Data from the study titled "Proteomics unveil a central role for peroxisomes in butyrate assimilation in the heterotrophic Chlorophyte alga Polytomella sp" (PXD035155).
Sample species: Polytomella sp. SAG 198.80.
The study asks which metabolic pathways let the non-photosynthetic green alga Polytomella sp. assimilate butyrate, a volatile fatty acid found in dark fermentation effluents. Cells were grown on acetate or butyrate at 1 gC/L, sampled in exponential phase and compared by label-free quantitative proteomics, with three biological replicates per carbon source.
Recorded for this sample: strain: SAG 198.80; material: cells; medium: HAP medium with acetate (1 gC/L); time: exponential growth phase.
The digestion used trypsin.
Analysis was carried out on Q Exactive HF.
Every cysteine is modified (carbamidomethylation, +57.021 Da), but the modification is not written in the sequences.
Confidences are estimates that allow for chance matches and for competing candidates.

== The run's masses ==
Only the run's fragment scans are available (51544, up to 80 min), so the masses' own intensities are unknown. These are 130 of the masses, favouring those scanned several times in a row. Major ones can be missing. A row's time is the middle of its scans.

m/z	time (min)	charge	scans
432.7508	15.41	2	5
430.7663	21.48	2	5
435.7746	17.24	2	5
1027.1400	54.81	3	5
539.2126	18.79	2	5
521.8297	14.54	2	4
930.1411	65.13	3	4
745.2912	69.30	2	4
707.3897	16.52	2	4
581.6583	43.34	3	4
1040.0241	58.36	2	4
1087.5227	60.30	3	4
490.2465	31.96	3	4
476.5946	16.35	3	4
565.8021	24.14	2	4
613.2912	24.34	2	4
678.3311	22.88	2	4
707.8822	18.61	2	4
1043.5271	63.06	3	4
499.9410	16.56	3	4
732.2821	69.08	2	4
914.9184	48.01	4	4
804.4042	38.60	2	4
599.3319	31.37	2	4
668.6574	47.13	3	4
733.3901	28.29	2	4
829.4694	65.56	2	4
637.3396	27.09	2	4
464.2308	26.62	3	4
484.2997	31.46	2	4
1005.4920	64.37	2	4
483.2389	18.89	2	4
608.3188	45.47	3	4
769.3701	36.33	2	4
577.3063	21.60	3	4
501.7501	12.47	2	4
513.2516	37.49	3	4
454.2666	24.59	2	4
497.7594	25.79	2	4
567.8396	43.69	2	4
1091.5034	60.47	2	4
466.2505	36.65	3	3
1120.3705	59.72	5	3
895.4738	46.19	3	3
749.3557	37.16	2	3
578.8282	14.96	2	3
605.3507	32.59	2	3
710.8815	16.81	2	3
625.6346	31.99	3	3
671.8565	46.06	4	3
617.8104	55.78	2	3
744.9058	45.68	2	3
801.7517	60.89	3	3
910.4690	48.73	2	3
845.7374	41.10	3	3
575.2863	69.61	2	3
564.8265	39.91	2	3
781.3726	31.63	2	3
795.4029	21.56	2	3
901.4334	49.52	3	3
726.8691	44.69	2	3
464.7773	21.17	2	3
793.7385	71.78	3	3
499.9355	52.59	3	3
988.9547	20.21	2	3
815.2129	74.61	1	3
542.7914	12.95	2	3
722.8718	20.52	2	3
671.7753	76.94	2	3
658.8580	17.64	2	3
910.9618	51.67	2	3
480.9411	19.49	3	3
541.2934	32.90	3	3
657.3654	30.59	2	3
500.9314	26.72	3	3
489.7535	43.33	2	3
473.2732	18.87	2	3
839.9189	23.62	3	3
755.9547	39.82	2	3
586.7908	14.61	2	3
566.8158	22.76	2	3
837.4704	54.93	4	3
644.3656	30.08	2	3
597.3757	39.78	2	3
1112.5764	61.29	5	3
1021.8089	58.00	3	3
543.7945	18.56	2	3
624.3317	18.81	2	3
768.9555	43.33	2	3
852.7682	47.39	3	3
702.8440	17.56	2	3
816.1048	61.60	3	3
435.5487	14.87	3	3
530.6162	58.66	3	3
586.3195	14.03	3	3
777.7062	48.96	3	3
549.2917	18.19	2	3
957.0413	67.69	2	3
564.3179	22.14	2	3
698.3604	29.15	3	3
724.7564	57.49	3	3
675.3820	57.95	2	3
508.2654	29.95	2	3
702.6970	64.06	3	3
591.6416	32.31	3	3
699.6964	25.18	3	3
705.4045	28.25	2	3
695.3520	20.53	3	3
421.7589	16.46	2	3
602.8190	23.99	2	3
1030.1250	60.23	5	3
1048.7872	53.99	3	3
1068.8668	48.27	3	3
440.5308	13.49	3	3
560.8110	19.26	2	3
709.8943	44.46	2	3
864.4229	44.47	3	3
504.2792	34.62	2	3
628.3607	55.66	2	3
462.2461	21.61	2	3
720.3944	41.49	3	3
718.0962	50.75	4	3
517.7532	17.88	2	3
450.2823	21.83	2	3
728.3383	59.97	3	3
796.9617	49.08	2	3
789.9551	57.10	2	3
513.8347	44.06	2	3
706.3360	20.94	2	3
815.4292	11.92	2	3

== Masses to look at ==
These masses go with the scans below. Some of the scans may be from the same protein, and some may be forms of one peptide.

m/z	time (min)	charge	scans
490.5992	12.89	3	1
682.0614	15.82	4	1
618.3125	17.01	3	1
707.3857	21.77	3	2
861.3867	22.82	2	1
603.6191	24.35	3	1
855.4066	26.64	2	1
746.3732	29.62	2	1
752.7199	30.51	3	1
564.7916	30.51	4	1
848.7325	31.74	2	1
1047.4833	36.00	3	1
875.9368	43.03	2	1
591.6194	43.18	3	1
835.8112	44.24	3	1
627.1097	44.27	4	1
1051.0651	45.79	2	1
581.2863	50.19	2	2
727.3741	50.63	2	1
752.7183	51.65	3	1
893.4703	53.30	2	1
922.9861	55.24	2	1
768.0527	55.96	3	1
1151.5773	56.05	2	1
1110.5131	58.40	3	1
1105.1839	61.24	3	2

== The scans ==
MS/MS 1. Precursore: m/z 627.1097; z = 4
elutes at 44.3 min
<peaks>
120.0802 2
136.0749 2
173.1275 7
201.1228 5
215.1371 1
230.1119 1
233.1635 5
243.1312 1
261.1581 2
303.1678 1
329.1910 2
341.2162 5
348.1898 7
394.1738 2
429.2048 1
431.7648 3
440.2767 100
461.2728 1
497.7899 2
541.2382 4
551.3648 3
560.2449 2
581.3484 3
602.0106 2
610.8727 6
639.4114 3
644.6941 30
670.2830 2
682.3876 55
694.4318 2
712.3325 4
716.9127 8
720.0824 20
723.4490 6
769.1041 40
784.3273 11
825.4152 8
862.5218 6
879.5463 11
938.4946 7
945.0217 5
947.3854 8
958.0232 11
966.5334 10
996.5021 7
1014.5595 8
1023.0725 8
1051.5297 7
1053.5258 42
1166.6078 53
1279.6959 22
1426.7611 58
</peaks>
Match: TVFIIGATNRPDIIDPALLRPGR
Match confidence: good
From: Cell division cycle protein 48 (PPAR00522_LOCUS7391, A0A6U0V8L6, Polytomella parva)
Matched peaks: 120.0802 = immonium F; 173.1275 = a2; 201.1228 = b2; 230.1119 = internal-GAT; 233.1635 = internal-FI-CO; 261.1581 = internal-FI; 329.1910 = y3; 348.1898 = b3; 431.7648 = y8-NH3++; 440.2767 = y8++; 461.2728 = b4; 497.7899 = y9++; 551.3648 = internal-PALLR; 581.3484 = y5-NH3; 602.0106 = y16+++; 610.8727 = y11++; 644.6941 = y18+++; 682.3876 = y19+++; 694.4318 = y6-NH3; 716.9127 = y13++; 720.0824 = y20+++; 769.1041 = y21+++; 862.5218 = y8-NH3; 879.5463 = y8; 958.0232 = y18-NH3++; 966.5334 = y18++; 1014.5595 = y19-NH3++; 1023.0725 = y19++

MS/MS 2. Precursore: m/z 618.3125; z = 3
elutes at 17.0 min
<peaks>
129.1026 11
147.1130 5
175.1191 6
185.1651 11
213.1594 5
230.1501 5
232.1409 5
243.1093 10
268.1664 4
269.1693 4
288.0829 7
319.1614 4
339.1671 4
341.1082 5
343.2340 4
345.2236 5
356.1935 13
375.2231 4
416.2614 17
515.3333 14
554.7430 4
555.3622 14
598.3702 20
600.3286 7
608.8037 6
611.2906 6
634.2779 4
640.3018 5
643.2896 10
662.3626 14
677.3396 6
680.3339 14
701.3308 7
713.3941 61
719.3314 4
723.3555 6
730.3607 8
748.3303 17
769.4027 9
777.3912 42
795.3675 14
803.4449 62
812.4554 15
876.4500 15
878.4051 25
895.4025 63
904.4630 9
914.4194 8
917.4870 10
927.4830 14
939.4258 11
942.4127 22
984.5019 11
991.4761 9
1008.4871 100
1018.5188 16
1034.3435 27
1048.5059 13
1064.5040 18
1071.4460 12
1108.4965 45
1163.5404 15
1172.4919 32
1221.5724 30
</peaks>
Match: VLNQLLTEM[Oxidation]DGM[Oxidation]NSKK
Match confidence: good
From: Cell division cycle protein 48 (PPAR00522_LOCUS7391, A0A6U0V8L6, Polytomella parva)
Matched peaks: 129.1026 = y1-H2O; 147.1130 = y1; 185.1651 = a2; 213.1594 = b2; 611.2906 = y11-CH4SO++; 643.2896 = y11++; 680.3339 = y6; 795.3675 = y7; 878.4051 = y8-CH4SO; 1071.4460 = y9; 1108.4965 = y10-CH4SO; 1172.4919 = y10; 1221.5724 = y11-CH4SO

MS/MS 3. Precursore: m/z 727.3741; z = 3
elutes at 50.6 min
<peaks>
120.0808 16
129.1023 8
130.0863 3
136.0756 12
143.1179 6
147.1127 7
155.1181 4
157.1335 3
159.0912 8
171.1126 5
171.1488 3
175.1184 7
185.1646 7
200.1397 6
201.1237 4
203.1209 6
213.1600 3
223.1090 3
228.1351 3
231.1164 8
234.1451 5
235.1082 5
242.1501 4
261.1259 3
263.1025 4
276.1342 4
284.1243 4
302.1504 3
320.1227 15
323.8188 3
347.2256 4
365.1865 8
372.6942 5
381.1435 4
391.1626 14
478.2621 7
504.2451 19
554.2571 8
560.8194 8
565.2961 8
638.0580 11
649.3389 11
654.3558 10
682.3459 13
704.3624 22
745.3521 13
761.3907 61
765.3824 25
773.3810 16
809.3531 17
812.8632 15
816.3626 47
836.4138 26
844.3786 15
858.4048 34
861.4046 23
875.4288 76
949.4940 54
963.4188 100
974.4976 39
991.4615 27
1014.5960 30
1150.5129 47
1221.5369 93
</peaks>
Match: AVANETGAFFVVVNGPEIMSK
Match confidence: firm
From: Cell division cycle protein 48 (PPAR00522_LOCUS7391, A0A6U0V8L6, Polytomella parva)
Matched peaks: 120.0808 = immonium F; 129.1023 = y1-H2O; 130.0863 = y1-NH3; 143.1179 = a2; 147.1127 = y1; 171.1126 = b2; 234.1451 = y2; 242.1501 = b3; 276.1342 = internal-GAF; 284.1243 = internal-GPE; 365.1865 = y3; 704.3624 = y6; 761.3907 = y7; 844.3786 = b9-NH3; 858.4048 = y8-NH3; 861.4046 = b9; 875.4288 = y8; 974.4976 = y9; 991.4615 = b10-NH3

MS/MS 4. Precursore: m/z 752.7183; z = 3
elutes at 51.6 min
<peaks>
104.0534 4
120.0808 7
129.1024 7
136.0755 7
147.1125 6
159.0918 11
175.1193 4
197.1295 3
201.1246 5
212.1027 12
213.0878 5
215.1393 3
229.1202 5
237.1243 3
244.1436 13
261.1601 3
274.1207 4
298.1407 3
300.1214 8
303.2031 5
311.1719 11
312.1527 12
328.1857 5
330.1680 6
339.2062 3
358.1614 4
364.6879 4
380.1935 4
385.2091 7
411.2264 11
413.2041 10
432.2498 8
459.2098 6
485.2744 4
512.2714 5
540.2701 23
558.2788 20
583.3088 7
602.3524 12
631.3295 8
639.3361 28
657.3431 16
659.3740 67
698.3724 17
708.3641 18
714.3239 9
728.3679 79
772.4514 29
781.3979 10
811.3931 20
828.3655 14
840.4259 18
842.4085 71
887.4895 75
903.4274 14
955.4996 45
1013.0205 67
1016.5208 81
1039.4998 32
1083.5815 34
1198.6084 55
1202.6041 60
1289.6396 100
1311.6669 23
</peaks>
Match: ETVVEVPNVSWEDIGGLEGVK
Match confidence: firm
From: Cell division cycle protein 48 (PPAR00522_LOCUS7391, A0A6U0V8L6, Polytomella parva)
Matched peaks: 129.1024 = y1-H2O; 147.1125 = y1; 159.0918 = immonium W; 197.1295 = internal-VP; 201.1246 = internal-TV; 212.1027 = internal-PN; 213.0878 = b2-H2O; 229.1202 = internal-VE; 274.1207 = internal-SW; 303.2031 = y3; 311.1719 = internal-VPN; 312.1527 = b3-H2O; 328.1857 = internal-VVE; 330.1680 = b3; 358.1614 = internal-EDI; 411.2264 = b4-H2O; 432.2498 = y4; 540.2701 = b5-H2O; 558.2788 = b5; 602.3524 = y6; 639.3361 = b6-H2O; 657.3431 = b6; 659.3740 = y7; 772.4514 = y8; 887.4895 = y9; 955.4996 = y18-NH3++; 1016.5208 = y10; 1202.6041 = y11; 1289.6396 = y12

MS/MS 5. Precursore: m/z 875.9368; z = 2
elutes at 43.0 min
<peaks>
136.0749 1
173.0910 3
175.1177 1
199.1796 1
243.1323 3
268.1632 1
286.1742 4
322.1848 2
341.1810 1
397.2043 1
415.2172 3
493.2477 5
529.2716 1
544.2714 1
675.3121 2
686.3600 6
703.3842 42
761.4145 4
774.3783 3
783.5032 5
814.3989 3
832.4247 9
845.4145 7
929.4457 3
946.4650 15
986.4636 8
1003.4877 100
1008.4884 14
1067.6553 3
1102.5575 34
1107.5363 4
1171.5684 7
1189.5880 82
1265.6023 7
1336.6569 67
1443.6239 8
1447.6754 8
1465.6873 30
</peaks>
Match: TALEFSVGNEPLGNFR
Match confidence: firm
From: GMP phosphodiesterase delta subunit domain-containing protein (PPAR00522_LOCUS244, A0A7S0UIK8, Polytomella parva)
Matched peaks: 173.0910 = b2; 175.1177 = y1; 243.1323 = internal-LE; 268.1632 = b3-H2O; 286.1742 = b3; 322.1848 = y2; 397.2043 = b4-H2O; 415.2172 = b4; 493.2477 = y4; 529.2716 = internal-PLGNF; 544.2714 = b5-H2O; 686.3600 = y6-NH3; 703.3842 = y6; 832.4247 = y7; 929.4457 = y8-NH3; 946.4650 = y8; 986.4636 = y9-NH3; 1003.4877 = y9; 1102.5575 = y10; 1171.5684 = y11-H2O; 1189.5880 = y11; 1336.6569 = y12; 1447.6754 = y13-H2O; 1465.6873 = y13

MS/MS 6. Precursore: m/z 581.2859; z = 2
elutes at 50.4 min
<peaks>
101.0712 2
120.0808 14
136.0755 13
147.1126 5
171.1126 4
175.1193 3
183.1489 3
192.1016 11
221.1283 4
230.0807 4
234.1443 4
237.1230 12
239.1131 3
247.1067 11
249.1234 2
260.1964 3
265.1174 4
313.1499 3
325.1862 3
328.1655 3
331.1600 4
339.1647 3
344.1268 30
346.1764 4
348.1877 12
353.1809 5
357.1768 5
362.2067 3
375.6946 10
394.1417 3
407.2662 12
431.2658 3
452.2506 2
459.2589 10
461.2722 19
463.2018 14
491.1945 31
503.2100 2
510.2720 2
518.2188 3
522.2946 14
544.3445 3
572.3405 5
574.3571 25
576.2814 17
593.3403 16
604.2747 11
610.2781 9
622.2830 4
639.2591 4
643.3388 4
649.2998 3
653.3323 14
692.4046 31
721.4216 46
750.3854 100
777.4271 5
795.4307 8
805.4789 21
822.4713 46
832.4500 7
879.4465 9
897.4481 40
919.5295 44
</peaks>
Match: YTFPMDFLK
Match confidence: firm
From: GMP phosphodiesterase delta subunit domain-containing protein (PPAR00522_LOCUS244, A0A7S0UIK8, Polytomella parva)
Matched peaks: 120.0808 = immonium F; 136.0755 = immonium Y; 147.1126 = y1; 237.1230 = a2; 247.1067 = b2-H2O; 260.1964 = y2; 265.1174 = b2; 328.1655 = internal-TFP-H2O; 344.1268 = internal-PMD; 346.1764 = internal-TFP; 375.6946 = y6++; 394.1417 = internal-MDF; 407.2662 = y3; 491.1945 = internal-FPMD; 522.2946 = y4; 604.2747 = internal-PMDFL; 653.3323 = y5; 750.3854 = y6; 879.4465 = y7-H2O; 897.4481 = y7

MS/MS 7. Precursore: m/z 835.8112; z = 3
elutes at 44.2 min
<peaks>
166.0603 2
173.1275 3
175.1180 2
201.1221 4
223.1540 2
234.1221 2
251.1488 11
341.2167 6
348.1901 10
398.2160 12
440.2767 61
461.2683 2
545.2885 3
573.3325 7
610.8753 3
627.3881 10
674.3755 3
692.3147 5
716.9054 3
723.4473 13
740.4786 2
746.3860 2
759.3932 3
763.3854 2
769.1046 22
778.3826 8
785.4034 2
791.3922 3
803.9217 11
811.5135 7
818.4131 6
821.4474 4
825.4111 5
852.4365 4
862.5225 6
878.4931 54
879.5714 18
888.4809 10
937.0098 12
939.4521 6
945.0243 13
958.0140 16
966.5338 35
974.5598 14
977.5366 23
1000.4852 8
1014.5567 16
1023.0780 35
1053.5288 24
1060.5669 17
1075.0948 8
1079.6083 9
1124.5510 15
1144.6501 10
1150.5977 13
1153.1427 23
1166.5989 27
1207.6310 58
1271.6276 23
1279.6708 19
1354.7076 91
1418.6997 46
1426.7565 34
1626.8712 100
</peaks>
The same neutral mass as scan 1, in a different charge state and at about the same time. Shared peaks include that scan's b3, b4, y8++, y11++, y13++, y18++, y19++ and y21+++.
Match: TVFIIGATNRPDIIDPALLRPGR
Match confidence: good
From: Cell division cycle protein 48 (PPAR00522_LOCUS7391, A0A6U0V8L6, Polytomella parva)
Matched peaks: 173.1275 = a2; 175.1180 = y1; 201.1221 = b2; 348.1901 = b3; 440.2767 = y8++; 461.2683 = b4; 610.8753 = y11++; 716.9054 = y13++; 769.1046 = y21+++; 862.5225 = y8-NH3; 958.0140 = y18-NH3++; 966.5338 = y18++; 977.5366 = y9-NH3; 1014.5567 = y19-NH3++; 1023.0780 = y19++; 1079.6083 = y20++; 1144.6501 = y21-NH3++; 1153.1427 = y21++; 1626.8712 = b15

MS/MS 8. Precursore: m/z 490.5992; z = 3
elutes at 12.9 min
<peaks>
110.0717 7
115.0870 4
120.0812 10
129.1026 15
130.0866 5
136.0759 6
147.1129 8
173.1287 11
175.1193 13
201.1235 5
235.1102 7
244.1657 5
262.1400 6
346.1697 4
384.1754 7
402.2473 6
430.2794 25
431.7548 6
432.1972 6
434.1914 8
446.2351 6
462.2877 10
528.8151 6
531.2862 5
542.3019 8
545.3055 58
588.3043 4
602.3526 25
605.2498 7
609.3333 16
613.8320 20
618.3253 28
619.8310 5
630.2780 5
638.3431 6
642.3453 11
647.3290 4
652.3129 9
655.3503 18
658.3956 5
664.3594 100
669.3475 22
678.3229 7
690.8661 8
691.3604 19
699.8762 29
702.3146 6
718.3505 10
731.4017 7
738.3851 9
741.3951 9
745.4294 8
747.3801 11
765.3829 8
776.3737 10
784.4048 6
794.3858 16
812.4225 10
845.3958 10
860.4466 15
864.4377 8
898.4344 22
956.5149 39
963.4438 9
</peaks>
Match: AATNRPNSIDAALR
Match confidence: firm
From: Cell division cycle protein 48 (PPAR00522_LOCUS7391, A0A6U0V8L6, Polytomella parva)
Matched peaks: 115.0870 = a2; 173.1287 = internal-SI-CO; 175.1193 = y1; 201.1235 = internal-SI; 430.2794 = y4; 545.3055 = y5; 613.8320 = y11++; 655.3503 = y12-H2O++; 658.3956 = y6; 664.3594 = y12++; 690.8661 = y13-H2O++; 691.3604 = y13-NH3++; 699.8762 = y13++; 745.4294 = y7; 794.3858 = b8-H2O; 956.5149 = y9

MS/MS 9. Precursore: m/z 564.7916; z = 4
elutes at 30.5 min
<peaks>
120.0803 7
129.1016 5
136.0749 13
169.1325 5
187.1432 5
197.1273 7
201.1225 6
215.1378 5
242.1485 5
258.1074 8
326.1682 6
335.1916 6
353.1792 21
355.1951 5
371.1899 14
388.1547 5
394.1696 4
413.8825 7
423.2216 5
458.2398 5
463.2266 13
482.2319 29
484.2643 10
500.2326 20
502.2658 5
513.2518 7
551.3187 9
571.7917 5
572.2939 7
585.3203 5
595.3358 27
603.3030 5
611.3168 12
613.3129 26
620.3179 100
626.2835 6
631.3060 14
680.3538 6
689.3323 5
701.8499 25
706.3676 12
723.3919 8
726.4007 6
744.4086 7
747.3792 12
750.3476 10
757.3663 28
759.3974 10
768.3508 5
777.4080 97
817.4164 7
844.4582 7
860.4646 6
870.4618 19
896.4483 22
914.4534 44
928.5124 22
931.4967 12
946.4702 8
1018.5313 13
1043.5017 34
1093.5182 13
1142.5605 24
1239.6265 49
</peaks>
Match: ELQELIQYPVEHPEKFEK
Match confidence: firm
From: Cell division cycle protein 48 (PPAR00522_LOCUS7391, A0A6U0V8L6, Polytomella parva)
Matched peaks: 120.0803 = immonium F; 129.1016 = y1-H2O; 136.0749 = immonium Y; 169.1325 = internal-PV-CO; 197.1273 = internal-PV; 215.1378 = a2; 242.1485 = internal-LQ; 258.1074 = internal-QE; 326.1682 = internal-PVE; 353.1792 = b3-H2O; 355.1951 = internal-PEK; 371.1899 = b3; 413.8825 = y10+++; 423.2216 = y3; 463.2266 = internal-PVEH; 500.2326 = b4; 502.2658 = internal-IQYP; 513.2518 = y8-H2O++; 551.3187 = y4; 571.7917 = y9++; 585.3203 = a5; 611.3168 = y10-H2O++; 613.3129 = b5; 620.3179 = y10++; 631.3060 = internal-PEKFE; 680.3538 = y5; 701.8499 = y11++; 726.4007 = b6; 757.3663 = y12-NH3++; 759.3974 = y6-H2O; 777.4080 = y6; 896.4483 = y7-H2O; 1043.5017 = y8; 1239.6265 = y10

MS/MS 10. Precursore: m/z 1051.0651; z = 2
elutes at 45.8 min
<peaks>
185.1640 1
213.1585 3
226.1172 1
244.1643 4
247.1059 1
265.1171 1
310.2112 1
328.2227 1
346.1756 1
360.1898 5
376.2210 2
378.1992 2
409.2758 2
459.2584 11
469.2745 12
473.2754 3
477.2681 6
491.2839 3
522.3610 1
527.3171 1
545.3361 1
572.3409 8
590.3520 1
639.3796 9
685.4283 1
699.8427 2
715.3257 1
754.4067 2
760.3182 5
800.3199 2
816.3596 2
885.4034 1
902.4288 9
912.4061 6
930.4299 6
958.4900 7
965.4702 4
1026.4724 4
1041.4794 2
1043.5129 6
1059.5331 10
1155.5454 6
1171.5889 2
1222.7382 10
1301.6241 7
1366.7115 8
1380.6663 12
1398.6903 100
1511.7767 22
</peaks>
Match: LVYTILPNQTGFDGLPQPK
Match confidence: firm
From: Large ribosomal subunit protein uL5 C-terminal domain-containing protein (PPAR00522_LOCUS4088, A0A7S0UNN3, Polytomella parva)
Matched peaks: 185.1640 = a2; 213.1585 = b2; 226.1172 = internal-PQ; 244.1643 = y2; 247.1059 = internal-YT-H2O; 265.1171 = internal-YT; 310.2112 = internal-TIL-H2O; 328.2227 = internal-TIL; 360.1898 = internal-YTI-H2O; 376.2210 = b3; 378.1992 = internal-YTI; 459.2584 = b4-H2O; 469.2745 = y4; 477.2681 = b4; 491.2839 = internal-YTIL; 572.3409 = b5-H2O; 590.3520 = b5; 639.3796 = y6; 685.4283 = b6-H2O; 754.4067 = y7; 958.4900 = y9; 1059.5331 = y10; 1398.6903 = y13; 1511.7767 = y14

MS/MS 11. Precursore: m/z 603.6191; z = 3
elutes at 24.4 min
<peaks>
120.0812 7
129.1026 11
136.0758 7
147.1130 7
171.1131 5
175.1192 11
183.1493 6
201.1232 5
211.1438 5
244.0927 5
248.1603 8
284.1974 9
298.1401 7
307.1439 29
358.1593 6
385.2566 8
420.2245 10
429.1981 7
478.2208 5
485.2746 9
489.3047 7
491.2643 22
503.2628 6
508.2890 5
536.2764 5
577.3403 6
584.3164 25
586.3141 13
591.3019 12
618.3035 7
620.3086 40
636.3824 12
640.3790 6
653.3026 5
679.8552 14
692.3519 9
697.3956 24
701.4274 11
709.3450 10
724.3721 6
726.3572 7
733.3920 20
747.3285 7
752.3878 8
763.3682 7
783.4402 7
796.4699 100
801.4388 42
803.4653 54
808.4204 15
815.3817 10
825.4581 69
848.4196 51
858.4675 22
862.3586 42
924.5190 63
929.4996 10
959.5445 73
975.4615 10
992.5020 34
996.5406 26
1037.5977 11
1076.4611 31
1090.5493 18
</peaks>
Match: NM[Oxidation]KLDEDVDLEAICK
Match confidence: firm
From: Cell division cycle protein 48 (PPAR00522_LOCUS7391, A0A6U0V8L6, Polytomella parva)
Matched peaks: 129.1026 = y1-H2O; 147.1130 = y1; 307.1439 = y2; 358.1593 = internal-LDE; 420.2245 = y3; 429.1981 = internal-DLEA; 491.2643 = y4; 503.2628 = b4; 620.3086 = y5; 733.3920 = y6; 747.3285 = b6; 848.4196 = y7; 862.3586 = b7; 1076.4611 = b9

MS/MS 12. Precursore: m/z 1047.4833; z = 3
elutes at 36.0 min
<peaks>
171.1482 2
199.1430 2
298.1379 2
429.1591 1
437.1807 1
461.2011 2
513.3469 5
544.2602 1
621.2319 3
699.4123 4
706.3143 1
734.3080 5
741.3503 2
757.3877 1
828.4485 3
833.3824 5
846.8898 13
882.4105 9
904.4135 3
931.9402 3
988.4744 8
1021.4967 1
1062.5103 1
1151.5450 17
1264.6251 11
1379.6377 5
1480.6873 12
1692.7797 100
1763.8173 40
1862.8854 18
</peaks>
Match: VVETDPAEYCIVAPDTDIYCEGEPIKR picked at isotope +1
Match confidence: firm
From: Cell division cycle protein 48 (PPAR00522_LOCUS7391, A0A6U0V8L6, Polytomella parva)
Matched peaks: 171.1482 = a2; 199.1430 = b2; 298.1379 = internal-PAE; 429.1591 = internal-PDTD; 437.1807 = internal-YCI; 461.2011 = internal-PAEY; 513.3469 = y4; 544.2602 = b5; 621.2319 = internal-PAEYC; 699.4123 = y6; 734.3080 = internal-PAEYCI; 828.4485 = y7; 846.8898 = y14++; 882.4105 = y15++; 931.9402 = y16++; 988.4744 = y8; 1151.5450 = y9; 1264.6251 = y10; 1379.6377 = y11; 1480.6873 = y12; 1692.7797 = y14; 1763.8173 = y15; 1862.8854 = y16

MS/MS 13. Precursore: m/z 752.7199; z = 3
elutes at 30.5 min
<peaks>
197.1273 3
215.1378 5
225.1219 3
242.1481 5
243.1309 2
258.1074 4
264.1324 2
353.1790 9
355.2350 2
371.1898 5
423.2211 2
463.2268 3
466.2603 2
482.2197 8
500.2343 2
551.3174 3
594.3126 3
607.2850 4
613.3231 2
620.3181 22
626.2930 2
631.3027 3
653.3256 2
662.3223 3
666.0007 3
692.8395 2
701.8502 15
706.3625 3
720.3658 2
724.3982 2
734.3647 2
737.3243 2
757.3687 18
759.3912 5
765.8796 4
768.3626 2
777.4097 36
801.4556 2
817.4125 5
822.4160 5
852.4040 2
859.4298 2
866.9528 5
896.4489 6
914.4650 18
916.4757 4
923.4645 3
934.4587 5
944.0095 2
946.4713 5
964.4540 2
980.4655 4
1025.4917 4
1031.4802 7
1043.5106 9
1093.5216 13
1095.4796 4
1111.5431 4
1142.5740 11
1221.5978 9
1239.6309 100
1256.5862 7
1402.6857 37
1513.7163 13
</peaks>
Same neutral mass as scan 9, at another charge and at about the same time. Shared peaks include that scan's b5, y3, y4, y6, y8, y10, y10++ and y11++.
Match: ELQELIQYPVEHPEKFEK
Match confidence: firm
From: Cell division cycle protein 48 (PPAR00522_LOCUS7391, A0A6U0V8L6, Polytomella parva)
Matched peaks: 197.1273 = internal-PV; 215.1378 = a2; 225.1219 = b2-H2O; 242.1481 = internal-LQ; 243.1309 = b2; 258.1074 = internal-QE; 353.1790 = b3-H2O; 371.1898 = b3; 423.2211 = y3; 463.2268 = internal-PVEH; 482.2197 = b4-H2O; 500.2343 = b4; 551.3174 = y4; 613.3231 = b5; 620.3181 = y10++; 631.3027 = internal-PEKFE; 692.8395 = y11-H2O++; 701.8502 = y11++; 757.3687 = y12-NH3++; 759.3912 = y6-H2O; 765.8796 = y12++; 777.4097 = y6; 822.4160 = y13++; 896.4489 = y7-H2O; 914.4650 = y7; 1025.4917 = y8-H2O; 1043.5106 = y8; 1142.5740 = y9; 1239.6309 = y10; 1402.6857 = y11; 1513.7163 = y12-NH3

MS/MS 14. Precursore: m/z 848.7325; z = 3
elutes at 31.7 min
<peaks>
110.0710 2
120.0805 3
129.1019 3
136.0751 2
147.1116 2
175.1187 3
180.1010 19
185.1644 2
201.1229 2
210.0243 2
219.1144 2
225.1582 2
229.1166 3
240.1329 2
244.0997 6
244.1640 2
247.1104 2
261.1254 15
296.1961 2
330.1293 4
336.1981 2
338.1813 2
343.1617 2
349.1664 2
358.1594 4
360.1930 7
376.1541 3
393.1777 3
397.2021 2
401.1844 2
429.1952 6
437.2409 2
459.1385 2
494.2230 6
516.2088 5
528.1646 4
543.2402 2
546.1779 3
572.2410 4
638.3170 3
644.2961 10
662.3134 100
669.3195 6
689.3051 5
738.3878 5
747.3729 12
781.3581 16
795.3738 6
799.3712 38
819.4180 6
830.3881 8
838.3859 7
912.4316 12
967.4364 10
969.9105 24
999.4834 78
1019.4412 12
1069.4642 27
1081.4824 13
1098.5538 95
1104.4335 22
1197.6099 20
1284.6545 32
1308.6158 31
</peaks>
Match: LM[Oxidation]VEEAINDDNSVVSLHPATMDK
Match confidence: firm
From: Cell division cycle protein 48 (PPAR00522_LOCUS7391, A0A6U0V8L6, Polytomella parva)
Matched peaks: 110.0710 = immonium H; 129.1019 = y1-H2O; 147.1116 = y1; 201.1229 = internal-SL; 219.1144 = internal-M[Oxidation]V-CO; 229.1166 = internal-VE; 247.1104 = internal-M[Oxidation]V; 261.1254 = b2; 296.1961 = b3-CH4SO; 330.1293 = internal-EEA; 338.1813 = internal-SLH; 343.1617 = internal-IND; 358.1594 = internal-VEE; 360.1930 = b3; 376.1541 = y3-NH3; 393.1777 = y3; 401.1844 = internal-PATM; 429.1952 = internal-VEEA; 494.2230 = y4; 516.2088 = internal-PATMD; 662.3134 = y6; 781.3581 = y7-H2O; 799.3712 = y7; 999.4834 = y9; 1098.5538 = y10; 1284.6545 = y12

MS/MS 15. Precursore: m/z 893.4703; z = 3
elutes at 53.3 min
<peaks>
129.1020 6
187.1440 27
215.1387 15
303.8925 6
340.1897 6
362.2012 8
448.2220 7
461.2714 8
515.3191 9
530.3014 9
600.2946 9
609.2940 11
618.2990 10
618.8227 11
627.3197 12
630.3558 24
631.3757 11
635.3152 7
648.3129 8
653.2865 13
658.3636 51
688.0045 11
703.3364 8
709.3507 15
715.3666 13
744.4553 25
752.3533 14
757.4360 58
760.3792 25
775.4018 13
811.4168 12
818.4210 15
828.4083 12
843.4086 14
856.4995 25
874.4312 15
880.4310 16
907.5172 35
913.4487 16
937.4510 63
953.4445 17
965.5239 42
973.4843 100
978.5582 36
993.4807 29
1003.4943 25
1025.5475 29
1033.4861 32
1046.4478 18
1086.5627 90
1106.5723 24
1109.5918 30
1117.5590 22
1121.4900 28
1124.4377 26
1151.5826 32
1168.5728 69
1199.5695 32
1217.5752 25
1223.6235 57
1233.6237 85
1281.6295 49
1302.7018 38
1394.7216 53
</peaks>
Match: VFQEAEKNSPSIIFIDEVDSIAPK picked at isotope +2
Match confidence: good
From: Cell division cycle protein 48 (PPAR00522_LOCUS7391, A0A6U0V8L6, Polytomella parva)
Matched peaks: 129.1020 = y1-H2O; 461.2714 = internal-SIIF; 515.3191 = y5; 600.2946 = b11-H2O++; 609.2940 = b11++; 630.3558 = y6; 973.4843 = y9; 1033.4861 = b9; 1086.5627 = y10; 1151.5826 = y21++; 1199.5695 = b11-H2O; 1217.5752 = b11; 1233.6237 = y11

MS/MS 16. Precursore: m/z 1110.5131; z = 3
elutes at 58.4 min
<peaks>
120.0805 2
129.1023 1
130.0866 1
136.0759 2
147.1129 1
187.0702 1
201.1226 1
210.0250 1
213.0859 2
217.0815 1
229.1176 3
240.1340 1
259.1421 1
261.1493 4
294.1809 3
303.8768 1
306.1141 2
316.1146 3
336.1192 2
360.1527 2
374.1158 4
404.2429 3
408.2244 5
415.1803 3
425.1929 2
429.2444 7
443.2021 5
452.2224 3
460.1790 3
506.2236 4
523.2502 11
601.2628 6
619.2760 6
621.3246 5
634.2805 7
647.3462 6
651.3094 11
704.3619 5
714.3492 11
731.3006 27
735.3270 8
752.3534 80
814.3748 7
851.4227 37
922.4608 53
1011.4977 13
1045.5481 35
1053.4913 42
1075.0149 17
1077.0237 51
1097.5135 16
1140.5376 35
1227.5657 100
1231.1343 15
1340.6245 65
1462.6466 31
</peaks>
Match: EKM[Oxidation]DVIDLEDEEIDAEVLSSMAVTQDNFK
Match confidence: good
From: Cell division cycle protein 48 (PPAR00522_LOCUS7391, A0A6U0V8L6, Polytomella parva)
Matched peaks: 120.0805 = immonium F; 129.1023 = y1-H2O; 130.0866 = y1-NH3; 147.1129 = y1; 187.0702 = internal-DA; 201.1226 = internal-LS; 229.1176 = internal-ID; 240.1340 = b2-H2O; 294.1809 = y2; 306.1141 = internal-SSM; 316.1146 = internal-DAE; 408.2244 = y3; 415.1803 = internal-DAEV; 506.2236 = y4-NH3; 523.2502 = y4; 601.2628 = b5-H2O; 619.2760 = b5; 634.2805 = y5-NH3; 651.3094 = y5; 714.3492 = b6-H2O; 735.3270 = y6-NH3; 752.3534 = y6; 851.4227 = y7; 922.4608 = y8; 1053.4913 = y9; 1140.5376 = y10; 1227.5657 = y11

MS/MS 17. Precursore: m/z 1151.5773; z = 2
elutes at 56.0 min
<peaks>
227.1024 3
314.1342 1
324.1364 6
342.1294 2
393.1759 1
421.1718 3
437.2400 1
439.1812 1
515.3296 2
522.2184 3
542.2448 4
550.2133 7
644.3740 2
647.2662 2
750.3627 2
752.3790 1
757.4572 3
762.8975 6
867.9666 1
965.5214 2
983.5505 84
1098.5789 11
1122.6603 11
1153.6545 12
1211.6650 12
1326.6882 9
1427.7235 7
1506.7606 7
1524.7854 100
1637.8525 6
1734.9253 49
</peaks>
Match: EPDPEPLPTDLDPEIENLIR
Match confidence: firm
From: GMP phosphodiesterase delta subunit domain-containing protein (PPAR00522_LOCUS244, A0A7S0UIK8, Polytomella parva)
Matched peaks: 227.1024 = b2; 314.1342 = a3; 342.1294 = b3; 421.1718 = b4-H2O; 437.2400 = internal-PEPL; 439.1812 = b4; 515.3296 = y4; 542.2448 = internal-PTDLD; 550.2133 = b5-H2O; 644.3740 = y5; 647.2662 = b6-H2O; 757.4572 = y6; 762.8975 = y13++; 867.9666 = y15++; 983.5505 = y8; 1098.5789 = y9; 1211.6650 = y10; 1326.6882 = y11; 1427.7235 = y12; 1524.7854 = y13; 1734.9253 = y15

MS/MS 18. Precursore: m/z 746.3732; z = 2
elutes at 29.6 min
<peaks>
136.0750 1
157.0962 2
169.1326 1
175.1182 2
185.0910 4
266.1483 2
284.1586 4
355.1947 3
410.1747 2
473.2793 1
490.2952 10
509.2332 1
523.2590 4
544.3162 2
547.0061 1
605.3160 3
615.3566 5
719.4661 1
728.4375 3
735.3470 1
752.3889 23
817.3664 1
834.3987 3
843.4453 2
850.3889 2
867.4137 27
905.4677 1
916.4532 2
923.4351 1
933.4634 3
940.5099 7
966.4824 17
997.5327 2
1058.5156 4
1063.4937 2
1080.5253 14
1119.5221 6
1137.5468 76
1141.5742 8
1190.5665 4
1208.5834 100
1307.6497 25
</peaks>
Match: SPVAGNVDFDTLTR
Match confidence: firm
From: Cell division cycle protein 48 (PPAR00522_LOCUS7391, A0A6U0V8L6, Polytomella parva)
Matched peaks: 157.0962 = a2; 175.1182 = y1; 185.0910 = b2; 266.1483 = b3-H2O; 284.1586 = b3; 355.1947 = b4; 490.2952 = y4; 509.2332 = b6-NH3; 605.3160 = y5; 752.3889 = y6; 850.3889 = y7-NH3; 867.4137 = y7; 966.4824 = y8; 1063.4937 = y9-NH3; 1080.5253 = y9; 1137.5468 = y10; 1190.5665 = y11-H2O; 1208.5834 = y11; 1307.6497 = y12

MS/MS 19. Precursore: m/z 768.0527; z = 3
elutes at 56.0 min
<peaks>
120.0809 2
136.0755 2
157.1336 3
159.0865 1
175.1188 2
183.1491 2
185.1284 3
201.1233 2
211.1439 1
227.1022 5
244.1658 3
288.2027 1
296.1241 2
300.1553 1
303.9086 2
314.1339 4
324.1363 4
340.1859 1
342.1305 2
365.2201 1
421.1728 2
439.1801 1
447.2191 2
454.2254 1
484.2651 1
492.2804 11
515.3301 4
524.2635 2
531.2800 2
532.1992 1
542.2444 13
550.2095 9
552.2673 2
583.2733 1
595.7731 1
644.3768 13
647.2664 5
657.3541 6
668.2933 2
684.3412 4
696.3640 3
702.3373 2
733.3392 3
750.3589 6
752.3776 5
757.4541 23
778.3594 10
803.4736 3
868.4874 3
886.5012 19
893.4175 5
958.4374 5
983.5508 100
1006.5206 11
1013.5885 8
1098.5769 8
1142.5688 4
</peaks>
The same neutral mass as scan 17, at another charge and at about the same time. Shared peaks include scan 17's b2, b3, b4, y4, y5, y6, y8 and y9.
Match: EPDPEPLPTDLDPEIENLIR
Match confidence: firm
From: GMP phosphodiesterase delta subunit domain-containing protein (PPAR00522_LOCUS244, A0A7S0UIK8, Polytomella parva)
Matched peaks: 175.1188 = y1; 183.1491 = internal-PL-CO; 211.1439 = internal-PL; 227.1022 = b2; 288.2027 = y2; 314.1339 = a3; 340.1859 = internal-EPL; 342.1305 = b3; 421.1728 = b4-H2O; 439.1801 = b4; 492.2804 = y8++; 515.3301 = y4; 542.2444 = internal-PTDLD; 550.2095 = b5-H2O; 583.2733 = internal-PEIEN; 644.3768 = y5; 647.2664 = b6-H2O; 757.4541 = y6; 778.3594 = b7; 868.4874 = y7-H2O; 886.5012 = y7; 983.5508 = y8; 1098.5769 = y9

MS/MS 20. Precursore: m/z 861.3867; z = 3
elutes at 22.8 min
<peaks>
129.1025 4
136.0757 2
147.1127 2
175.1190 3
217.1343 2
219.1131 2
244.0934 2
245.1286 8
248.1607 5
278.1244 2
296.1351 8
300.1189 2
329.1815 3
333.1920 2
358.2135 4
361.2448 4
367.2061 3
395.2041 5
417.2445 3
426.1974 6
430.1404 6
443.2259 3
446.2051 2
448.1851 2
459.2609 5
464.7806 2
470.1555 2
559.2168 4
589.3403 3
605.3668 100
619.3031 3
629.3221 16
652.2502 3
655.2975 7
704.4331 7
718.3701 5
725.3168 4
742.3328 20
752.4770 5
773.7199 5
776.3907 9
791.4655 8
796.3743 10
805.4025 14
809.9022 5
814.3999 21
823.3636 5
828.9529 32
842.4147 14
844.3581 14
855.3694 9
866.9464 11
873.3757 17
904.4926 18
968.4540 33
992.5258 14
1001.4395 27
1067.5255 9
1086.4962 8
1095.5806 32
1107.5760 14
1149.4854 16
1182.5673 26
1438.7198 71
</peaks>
Match: KAENPDSMQEDDNDSNSVPFITK picked at isotope +1
Match confidence: good
From: Cell division cycle protein 48 (PPAR00522_LOCUS7391, A0A6U0V8L6, Polytomella parva)
Matched peaks: 129.1025 = y1-H2O; 147.1127 = y1; 248.1607 = y2; 300.1189 = internal-PDS; 329.1815 = b3; 358.2135 = internal-PFI; 361.2448 = y3; 426.1974 = b4-NH3; 443.2259 = b4; 459.2609 = internal-PFIT; 559.2168 = internal-PDSMQ; 605.3668 = y5; 655.2975 = b6; 704.4331 = y6; 725.3168 = b7-NH3; 742.3328 = b7; 791.4655 = y7; 855.3694 = p-NH3+++; 873.3757 = b8; 1001.4395 = b9; 1107.5760 = y10

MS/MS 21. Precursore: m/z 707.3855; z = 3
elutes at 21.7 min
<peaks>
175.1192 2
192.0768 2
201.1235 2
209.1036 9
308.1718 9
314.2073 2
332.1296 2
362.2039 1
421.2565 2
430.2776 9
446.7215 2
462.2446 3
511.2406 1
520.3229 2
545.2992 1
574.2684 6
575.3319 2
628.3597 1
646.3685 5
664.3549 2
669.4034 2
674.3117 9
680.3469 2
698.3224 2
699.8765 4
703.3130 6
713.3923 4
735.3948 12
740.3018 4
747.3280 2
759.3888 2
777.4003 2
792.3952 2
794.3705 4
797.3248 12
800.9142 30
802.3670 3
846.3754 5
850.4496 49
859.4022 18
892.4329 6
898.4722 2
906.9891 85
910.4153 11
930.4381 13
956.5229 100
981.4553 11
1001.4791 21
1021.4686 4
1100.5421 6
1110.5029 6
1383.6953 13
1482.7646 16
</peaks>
Compared with scan 8, this peptide measures about 650.36 Da heavier. Shared peaks include that scan's y1, y4, y5, y9, y12++ and y13++.
Match: AHVIVMAATNRPNSIDAALR
Match confidence: firm
From: Cell division cycle protein 48 (PPAR00522_LOCUS7391, A0A6U0V8L6, Polytomella parva)
Matched peaks: 175.1192 = y1; 201.1235 = internal-SI; 209.1036 = b2; 308.1718 = b3; 421.2565 = b4; 430.2776 = y4; 520.3229 = b5; 545.2992 = y5; 664.3549 = y12++; 699.8765 = y13++; 735.3948 = y14++; 792.3952 = y15-NH3++; 800.9142 = y15++; 850.4496 = y16++; 898.4722 = y17-NH3++; 906.9891 = y17++; 956.5229 = y9

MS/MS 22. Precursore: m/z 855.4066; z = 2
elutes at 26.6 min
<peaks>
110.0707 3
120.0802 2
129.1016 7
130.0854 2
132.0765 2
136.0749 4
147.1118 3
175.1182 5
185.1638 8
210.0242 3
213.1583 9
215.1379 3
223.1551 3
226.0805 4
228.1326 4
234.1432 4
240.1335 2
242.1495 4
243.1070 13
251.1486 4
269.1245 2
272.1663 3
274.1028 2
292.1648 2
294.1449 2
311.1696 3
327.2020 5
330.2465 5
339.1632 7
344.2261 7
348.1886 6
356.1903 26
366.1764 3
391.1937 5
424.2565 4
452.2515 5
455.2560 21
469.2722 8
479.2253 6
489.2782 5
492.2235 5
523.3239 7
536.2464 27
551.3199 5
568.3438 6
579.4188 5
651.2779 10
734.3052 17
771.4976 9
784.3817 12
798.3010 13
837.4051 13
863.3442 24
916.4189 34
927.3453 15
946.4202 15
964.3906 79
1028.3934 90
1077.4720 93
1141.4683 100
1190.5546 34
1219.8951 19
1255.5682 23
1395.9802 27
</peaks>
Match: VLNQLLTEM[Oxidation]DGMNSK picked at isotope +1
Match confidence: firm
From: Cell division cycle protein 48 (PPAR00522_LOCUS7391, A0A6U0V8L6, Polytomella parva)
Matched peaks: 129.1016 = y1-H2O; 130.0854 = y1-NH3; 147.1118 = y1; 185.1638 = a2; 213.1583 = b2; 234.1432 = y2; 327.2020 = b3; 348.1886 = y3; 356.1903 = internal-LNQ; 455.2560 = b4; 469.2722 = internal-LNQL; 479.2253 = y4; 536.2464 = y5; 551.3199 = b5-NH3; 568.3438 = b5; 651.2779 = y6; 734.3052 = y7-CH4SO; 798.3010 = y7; 927.3453 = y8; 1028.3934 = y9; 1141.4683 = y10

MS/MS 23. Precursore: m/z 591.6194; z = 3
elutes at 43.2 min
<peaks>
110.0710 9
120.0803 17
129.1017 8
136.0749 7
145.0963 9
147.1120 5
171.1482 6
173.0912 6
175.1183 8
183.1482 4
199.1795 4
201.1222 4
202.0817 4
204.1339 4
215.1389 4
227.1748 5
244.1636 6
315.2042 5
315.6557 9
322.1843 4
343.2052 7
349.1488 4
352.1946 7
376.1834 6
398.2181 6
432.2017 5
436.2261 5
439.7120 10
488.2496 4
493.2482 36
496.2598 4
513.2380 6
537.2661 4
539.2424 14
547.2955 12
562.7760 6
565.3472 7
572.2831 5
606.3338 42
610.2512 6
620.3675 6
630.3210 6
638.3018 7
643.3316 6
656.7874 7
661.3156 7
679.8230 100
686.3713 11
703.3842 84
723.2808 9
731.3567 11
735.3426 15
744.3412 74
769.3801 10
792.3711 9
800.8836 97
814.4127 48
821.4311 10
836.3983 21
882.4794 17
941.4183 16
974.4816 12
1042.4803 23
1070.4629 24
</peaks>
Relative to scan 5, the neutral mass is about 21.98 Da heavier. Shared peaks include scan 5's b2, y1, y2, y4 and y6.
Match: TALEFSVGNEPLGNFR with a sodium ion in place of a proton (+21.982 Da) (unlocalised)
Match confidence: good
From: GMP phosphodiesterase delta subunit domain-containing protein (PPAR00522_LOCUS244, A0A7S0UIK8, Polytomella parva)
Matched peaks: 120.0803 = immonium F; 145.0963 = a2; 173.0912 = b2; 175.1183 = y1; 322.1843 = y2; 352.1946 = y6++; 436.2261 = y3; 493.2482 = y4; 513.2380 = y9++; 562.7760 = y10++; 606.3338 = y5; 679.8230 = y12++; 703.3842 = y6; 735.3426 = y13-H2O++; 744.3412 = y13++; 792.3711 = y14-NH3++; 800.8836 = y14++; 836.3983 = y15++; 1070.4629 = b10

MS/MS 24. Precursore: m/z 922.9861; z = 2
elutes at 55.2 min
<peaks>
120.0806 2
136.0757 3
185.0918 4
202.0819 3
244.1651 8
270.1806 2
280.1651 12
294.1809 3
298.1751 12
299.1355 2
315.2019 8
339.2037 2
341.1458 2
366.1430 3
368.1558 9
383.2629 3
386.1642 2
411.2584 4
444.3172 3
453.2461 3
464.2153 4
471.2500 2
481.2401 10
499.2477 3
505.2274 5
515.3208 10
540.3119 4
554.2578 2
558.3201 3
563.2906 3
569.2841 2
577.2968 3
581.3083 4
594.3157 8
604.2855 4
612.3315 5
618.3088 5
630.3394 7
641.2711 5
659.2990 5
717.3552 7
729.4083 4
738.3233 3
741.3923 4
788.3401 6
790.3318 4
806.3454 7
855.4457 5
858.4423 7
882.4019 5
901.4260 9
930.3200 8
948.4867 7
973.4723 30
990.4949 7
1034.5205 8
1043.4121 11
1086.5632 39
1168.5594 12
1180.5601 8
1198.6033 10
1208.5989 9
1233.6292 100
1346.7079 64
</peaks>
Match: NSPSIIFIDEVDSIAPK
Match confidence: firm
From: Cell division cycle protein 48 (PPAR00522_LOCUS7391, A0A6U0V8L6, Polytomella parva)
Matched peaks: 120.0806 = immonium F; 185.0918 = internal-SP; 202.0819 = b2; 244.1651 = y2; 298.1751 = y3-NH3; 299.1355 = b3; 315.2019 = y3; 368.1558 = b4-H2O; 386.1642 = b4; 411.2584 = y4-NH3; 471.2500 = a5; 481.2401 = b5-H2O; 499.2477 = b5; 505.2274 = internal-FIDE; 515.3208 = y5; 594.3157 = b6-H2O; 612.3315 = b6; 630.3394 = y6; 729.4083 = y7; 741.3923 = b7-H2O; 855.4457 = b8-NH3; 858.4423 = y8; 973.4723 = y9; 1086.5632 = y10; 1198.6033 = b11-NH3; 1233.6292 = y11; 1346.7079 = y12

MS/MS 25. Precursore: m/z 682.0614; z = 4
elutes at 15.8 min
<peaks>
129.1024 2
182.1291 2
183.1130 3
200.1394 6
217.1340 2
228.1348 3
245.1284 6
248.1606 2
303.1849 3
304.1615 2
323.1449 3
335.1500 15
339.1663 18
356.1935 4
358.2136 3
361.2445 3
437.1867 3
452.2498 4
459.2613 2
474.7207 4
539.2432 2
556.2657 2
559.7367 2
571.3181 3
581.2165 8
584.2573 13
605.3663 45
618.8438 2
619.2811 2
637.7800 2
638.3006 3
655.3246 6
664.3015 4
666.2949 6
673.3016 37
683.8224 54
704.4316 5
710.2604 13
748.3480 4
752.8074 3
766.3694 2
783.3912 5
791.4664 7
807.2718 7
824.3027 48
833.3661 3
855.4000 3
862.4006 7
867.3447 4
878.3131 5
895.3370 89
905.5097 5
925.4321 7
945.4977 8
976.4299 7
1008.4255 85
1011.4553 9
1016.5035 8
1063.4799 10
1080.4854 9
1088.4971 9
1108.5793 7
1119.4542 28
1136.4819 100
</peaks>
Match: KKAENPDSM[Oxidation]QEDDNDSNSVPFITK
Match confidence: good
From: Cell division cycle protein 48 (PPAR00522_LOCUS7391, A0A6U0V8L6, Polytomella parva)
Matched peaks: 129.1024 = b2++; 248.1606 = y2; 303.1849 = y5++; 361.2445 = y3; 571.3181 = b5; 605.3663 = y5; 637.7800 = b11++; 704.4316 = y6; 752.8074 = b13++; 766.3694 = b7-NH3; 783.3912 = b7; 791.4664 = y7; 867.3447 = b15++; 905.5097 = y8

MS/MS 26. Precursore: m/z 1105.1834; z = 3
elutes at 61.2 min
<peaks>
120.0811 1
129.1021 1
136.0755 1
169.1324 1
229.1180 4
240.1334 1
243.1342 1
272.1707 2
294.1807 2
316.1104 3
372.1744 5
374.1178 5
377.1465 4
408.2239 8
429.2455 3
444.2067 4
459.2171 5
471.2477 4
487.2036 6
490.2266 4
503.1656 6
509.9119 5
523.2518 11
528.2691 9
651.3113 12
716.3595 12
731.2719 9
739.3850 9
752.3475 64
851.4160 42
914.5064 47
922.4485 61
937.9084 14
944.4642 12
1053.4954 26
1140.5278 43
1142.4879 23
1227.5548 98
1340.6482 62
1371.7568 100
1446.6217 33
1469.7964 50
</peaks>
Against scan 16, this peptide measures about 15.99 Da lighter. Recurring here: scan 16's y4, y5, y6, y7, y8, y9, y10 and y11.
Match: EKMDVIDLEDEEIDAEVLSSMAVTQDNFK
Match confidence: firm
From: Cell division cycle protein 48 (PPAR00522_LOCUS7391, A0A6U0V8L6, Polytomella parva)
Matched peaks: 120.0811 = immonium F; 129.1021 = y1-H2O; 229.1180 = internal-ID; 240.1334 = b2-H2O; 243.1342 = internal-LE; 294.1807 = y2; 316.1104 = internal-DAE; 372.1744 = internal-EEI; 374.1178 = internal-EDE; 377.1465 = internal-SSMA; 408.2239 = y3; 444.2067 = internal-VTQD; 487.2036 = internal-LEDE; 523.2518 = y4; 651.3113 = y5; 716.3595 = b6; 752.3475 = y6; 851.4160 = y7; 922.4485 = y8; 937.9084 = b16++; 944.4642 = b8; 1053.4954 = y9; 1140.5278 = y10; 1227.5548 = y11; 1340.6482 = y12; 1446.6217 = b12

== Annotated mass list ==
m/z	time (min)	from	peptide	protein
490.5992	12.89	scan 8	AATNRPNSIDAALR	Cell division cycle protein 48 (A0A6U0V8L6)
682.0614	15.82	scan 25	KKAENPDSM[Oxidation]QEDDNDSNSVPFITK	Cell division cycle protein 48 (A0A6U0V8L6)
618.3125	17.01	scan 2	VLNQLLTEM[Oxidation]DGM[Oxidation]NSKK	Cell division cycle protein 48 (A0A6U0V8L6)
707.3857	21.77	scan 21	AHVIVMAATNRPNSIDAALR	Cell division cycle protein 48 (A0A6U0V8L6)
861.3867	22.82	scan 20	KAENPDSMQEDDNDSNSVPFITK picked at isotope +1	Cell division cycle protein 48 (A0A6U0V8L6)
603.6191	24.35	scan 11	NM[Oxidation]KLDEDVDLEAICK	Cell division cycle protein 48 (A0A6U0V8L6)
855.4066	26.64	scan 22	VLNQLLTEM[Oxidation]DGMNSK picked at isotope +1	Cell division cycle protein 48 (A0A6U0V8L6)
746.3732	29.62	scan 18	SPVAGNVDFDTLTR	Cell division cycle protein 48 (A0A6U0V8L6)
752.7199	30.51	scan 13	ELQELIQYPVEHPEKFEK	Cell division cycle protein 48 (A0A6U0V8L6)
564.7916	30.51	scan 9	ELQELIQYPVEHPEKFEK	Cell division cycle protein 48 (A0A6U0V8L6)
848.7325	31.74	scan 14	LM[Oxidation]VEEAINDDNSVVSLHPATMDK	Cell division cycle protein 48 (A0A6U0V8L6)
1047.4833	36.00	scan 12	VVETDPAEYCIVAPDTDIYCEGEPIKR picked at isotope +1	Cell division cycle protein 48 (A0A6U0V8L6)
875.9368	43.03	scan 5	TALEFSVGNEPLGNFR	GMP phosphodiesterase delta subunit domain-containing protein (A0A7S0UIK8)
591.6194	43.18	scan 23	TALEFSVGNEPLGNFR with a sodium ion in place of a proton (+21.982 Da) (unlocalised)	GMP phosphodiesterase delta subunit domain-containing protein (A0A7S0UIK8)
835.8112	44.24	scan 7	TVFIIGATNRPDIIDPALLRPGR	Cell division cycle protein 48 (A0A6U0V8L6)
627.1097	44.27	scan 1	TVFIIGATNRPDIIDPALLRPGR	Cell division cycle protein 48 (A0A6U0V8L6)
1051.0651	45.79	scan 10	LVYTILPNQTGFDGLPQPK	Large ribosomal subunit protein uL5 C-terminal domain-containing protein (A0A7S0UNN3)
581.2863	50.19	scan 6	YTFPMDFLK	GMP phosphodiesterase delta subunit domain-containing protein (A0A7S0UIK8)
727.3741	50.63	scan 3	AVANETGAFFVVVNGPEIMSK	Cell division cycle protein 48 (A0A6U0V8L6)
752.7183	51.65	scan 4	ETVVEVPNVSWEDIGGLEGVK	Cell division cycle protein 48 (A0A6U0V8L6)
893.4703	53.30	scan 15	VFQEAEKNSPSIIFIDEVDSIAPK picked at isotope +2	Cell division cycle protein 48 (A0A6U0V8L6)
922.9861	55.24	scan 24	NSPSIIFIDEVDSIAPK	Cell division cycle protein 48 (A0A6U0V8L6)
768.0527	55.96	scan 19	EPDPEPLPTDLDPEIENLIR	GMP phosphodiesterase delta subunit domain-containing protein (A0A7S0UIK8)
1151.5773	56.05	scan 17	EPDPEPLPTDLDPEIENLIR	GMP phosphodiesterase delta subunit domain-containing protein (A0A7S0UIK8)
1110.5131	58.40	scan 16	EKM[Oxidation]DVIDLEDEEIDAEVLSSMAVTQDNFK	Cell division cycle protein 48 (A0A6U0V8L6)
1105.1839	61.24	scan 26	EKMDVIDLEDEEIDAEVLSSMAVTQDNFK	Cell division cycle protein 48 (A0A6U0V8L6)

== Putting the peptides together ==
- Scans 1, 2, 3, 4, 7, 8, 9, 11, 12, 13, 14, 15, 16, 18, 20, 21, 22, 24, 25 and 26: 17 peptides of Cell division cycle protein 48 (PPAR00522_LOCUS7391, A0A6U0V8L6, Polytomella parva). These scans cover residues 29-51, 168-194, 259-279, 291-314, 341-360, 389-403, 427-455, 468-488, 490-507, 602-640, 666-679 and 714-737 of its 827 residues.
- Scans 5, 6, 17, 19 and 23: 3 peptides of GMP phosphodiesterase delta subunit domain-containing protein (PPAR00522_LOCUS244, A0A7S0UIK8, Polytomella parva). These scans cover residues 57-76, 80-88 and 94-109 of its 186 residues.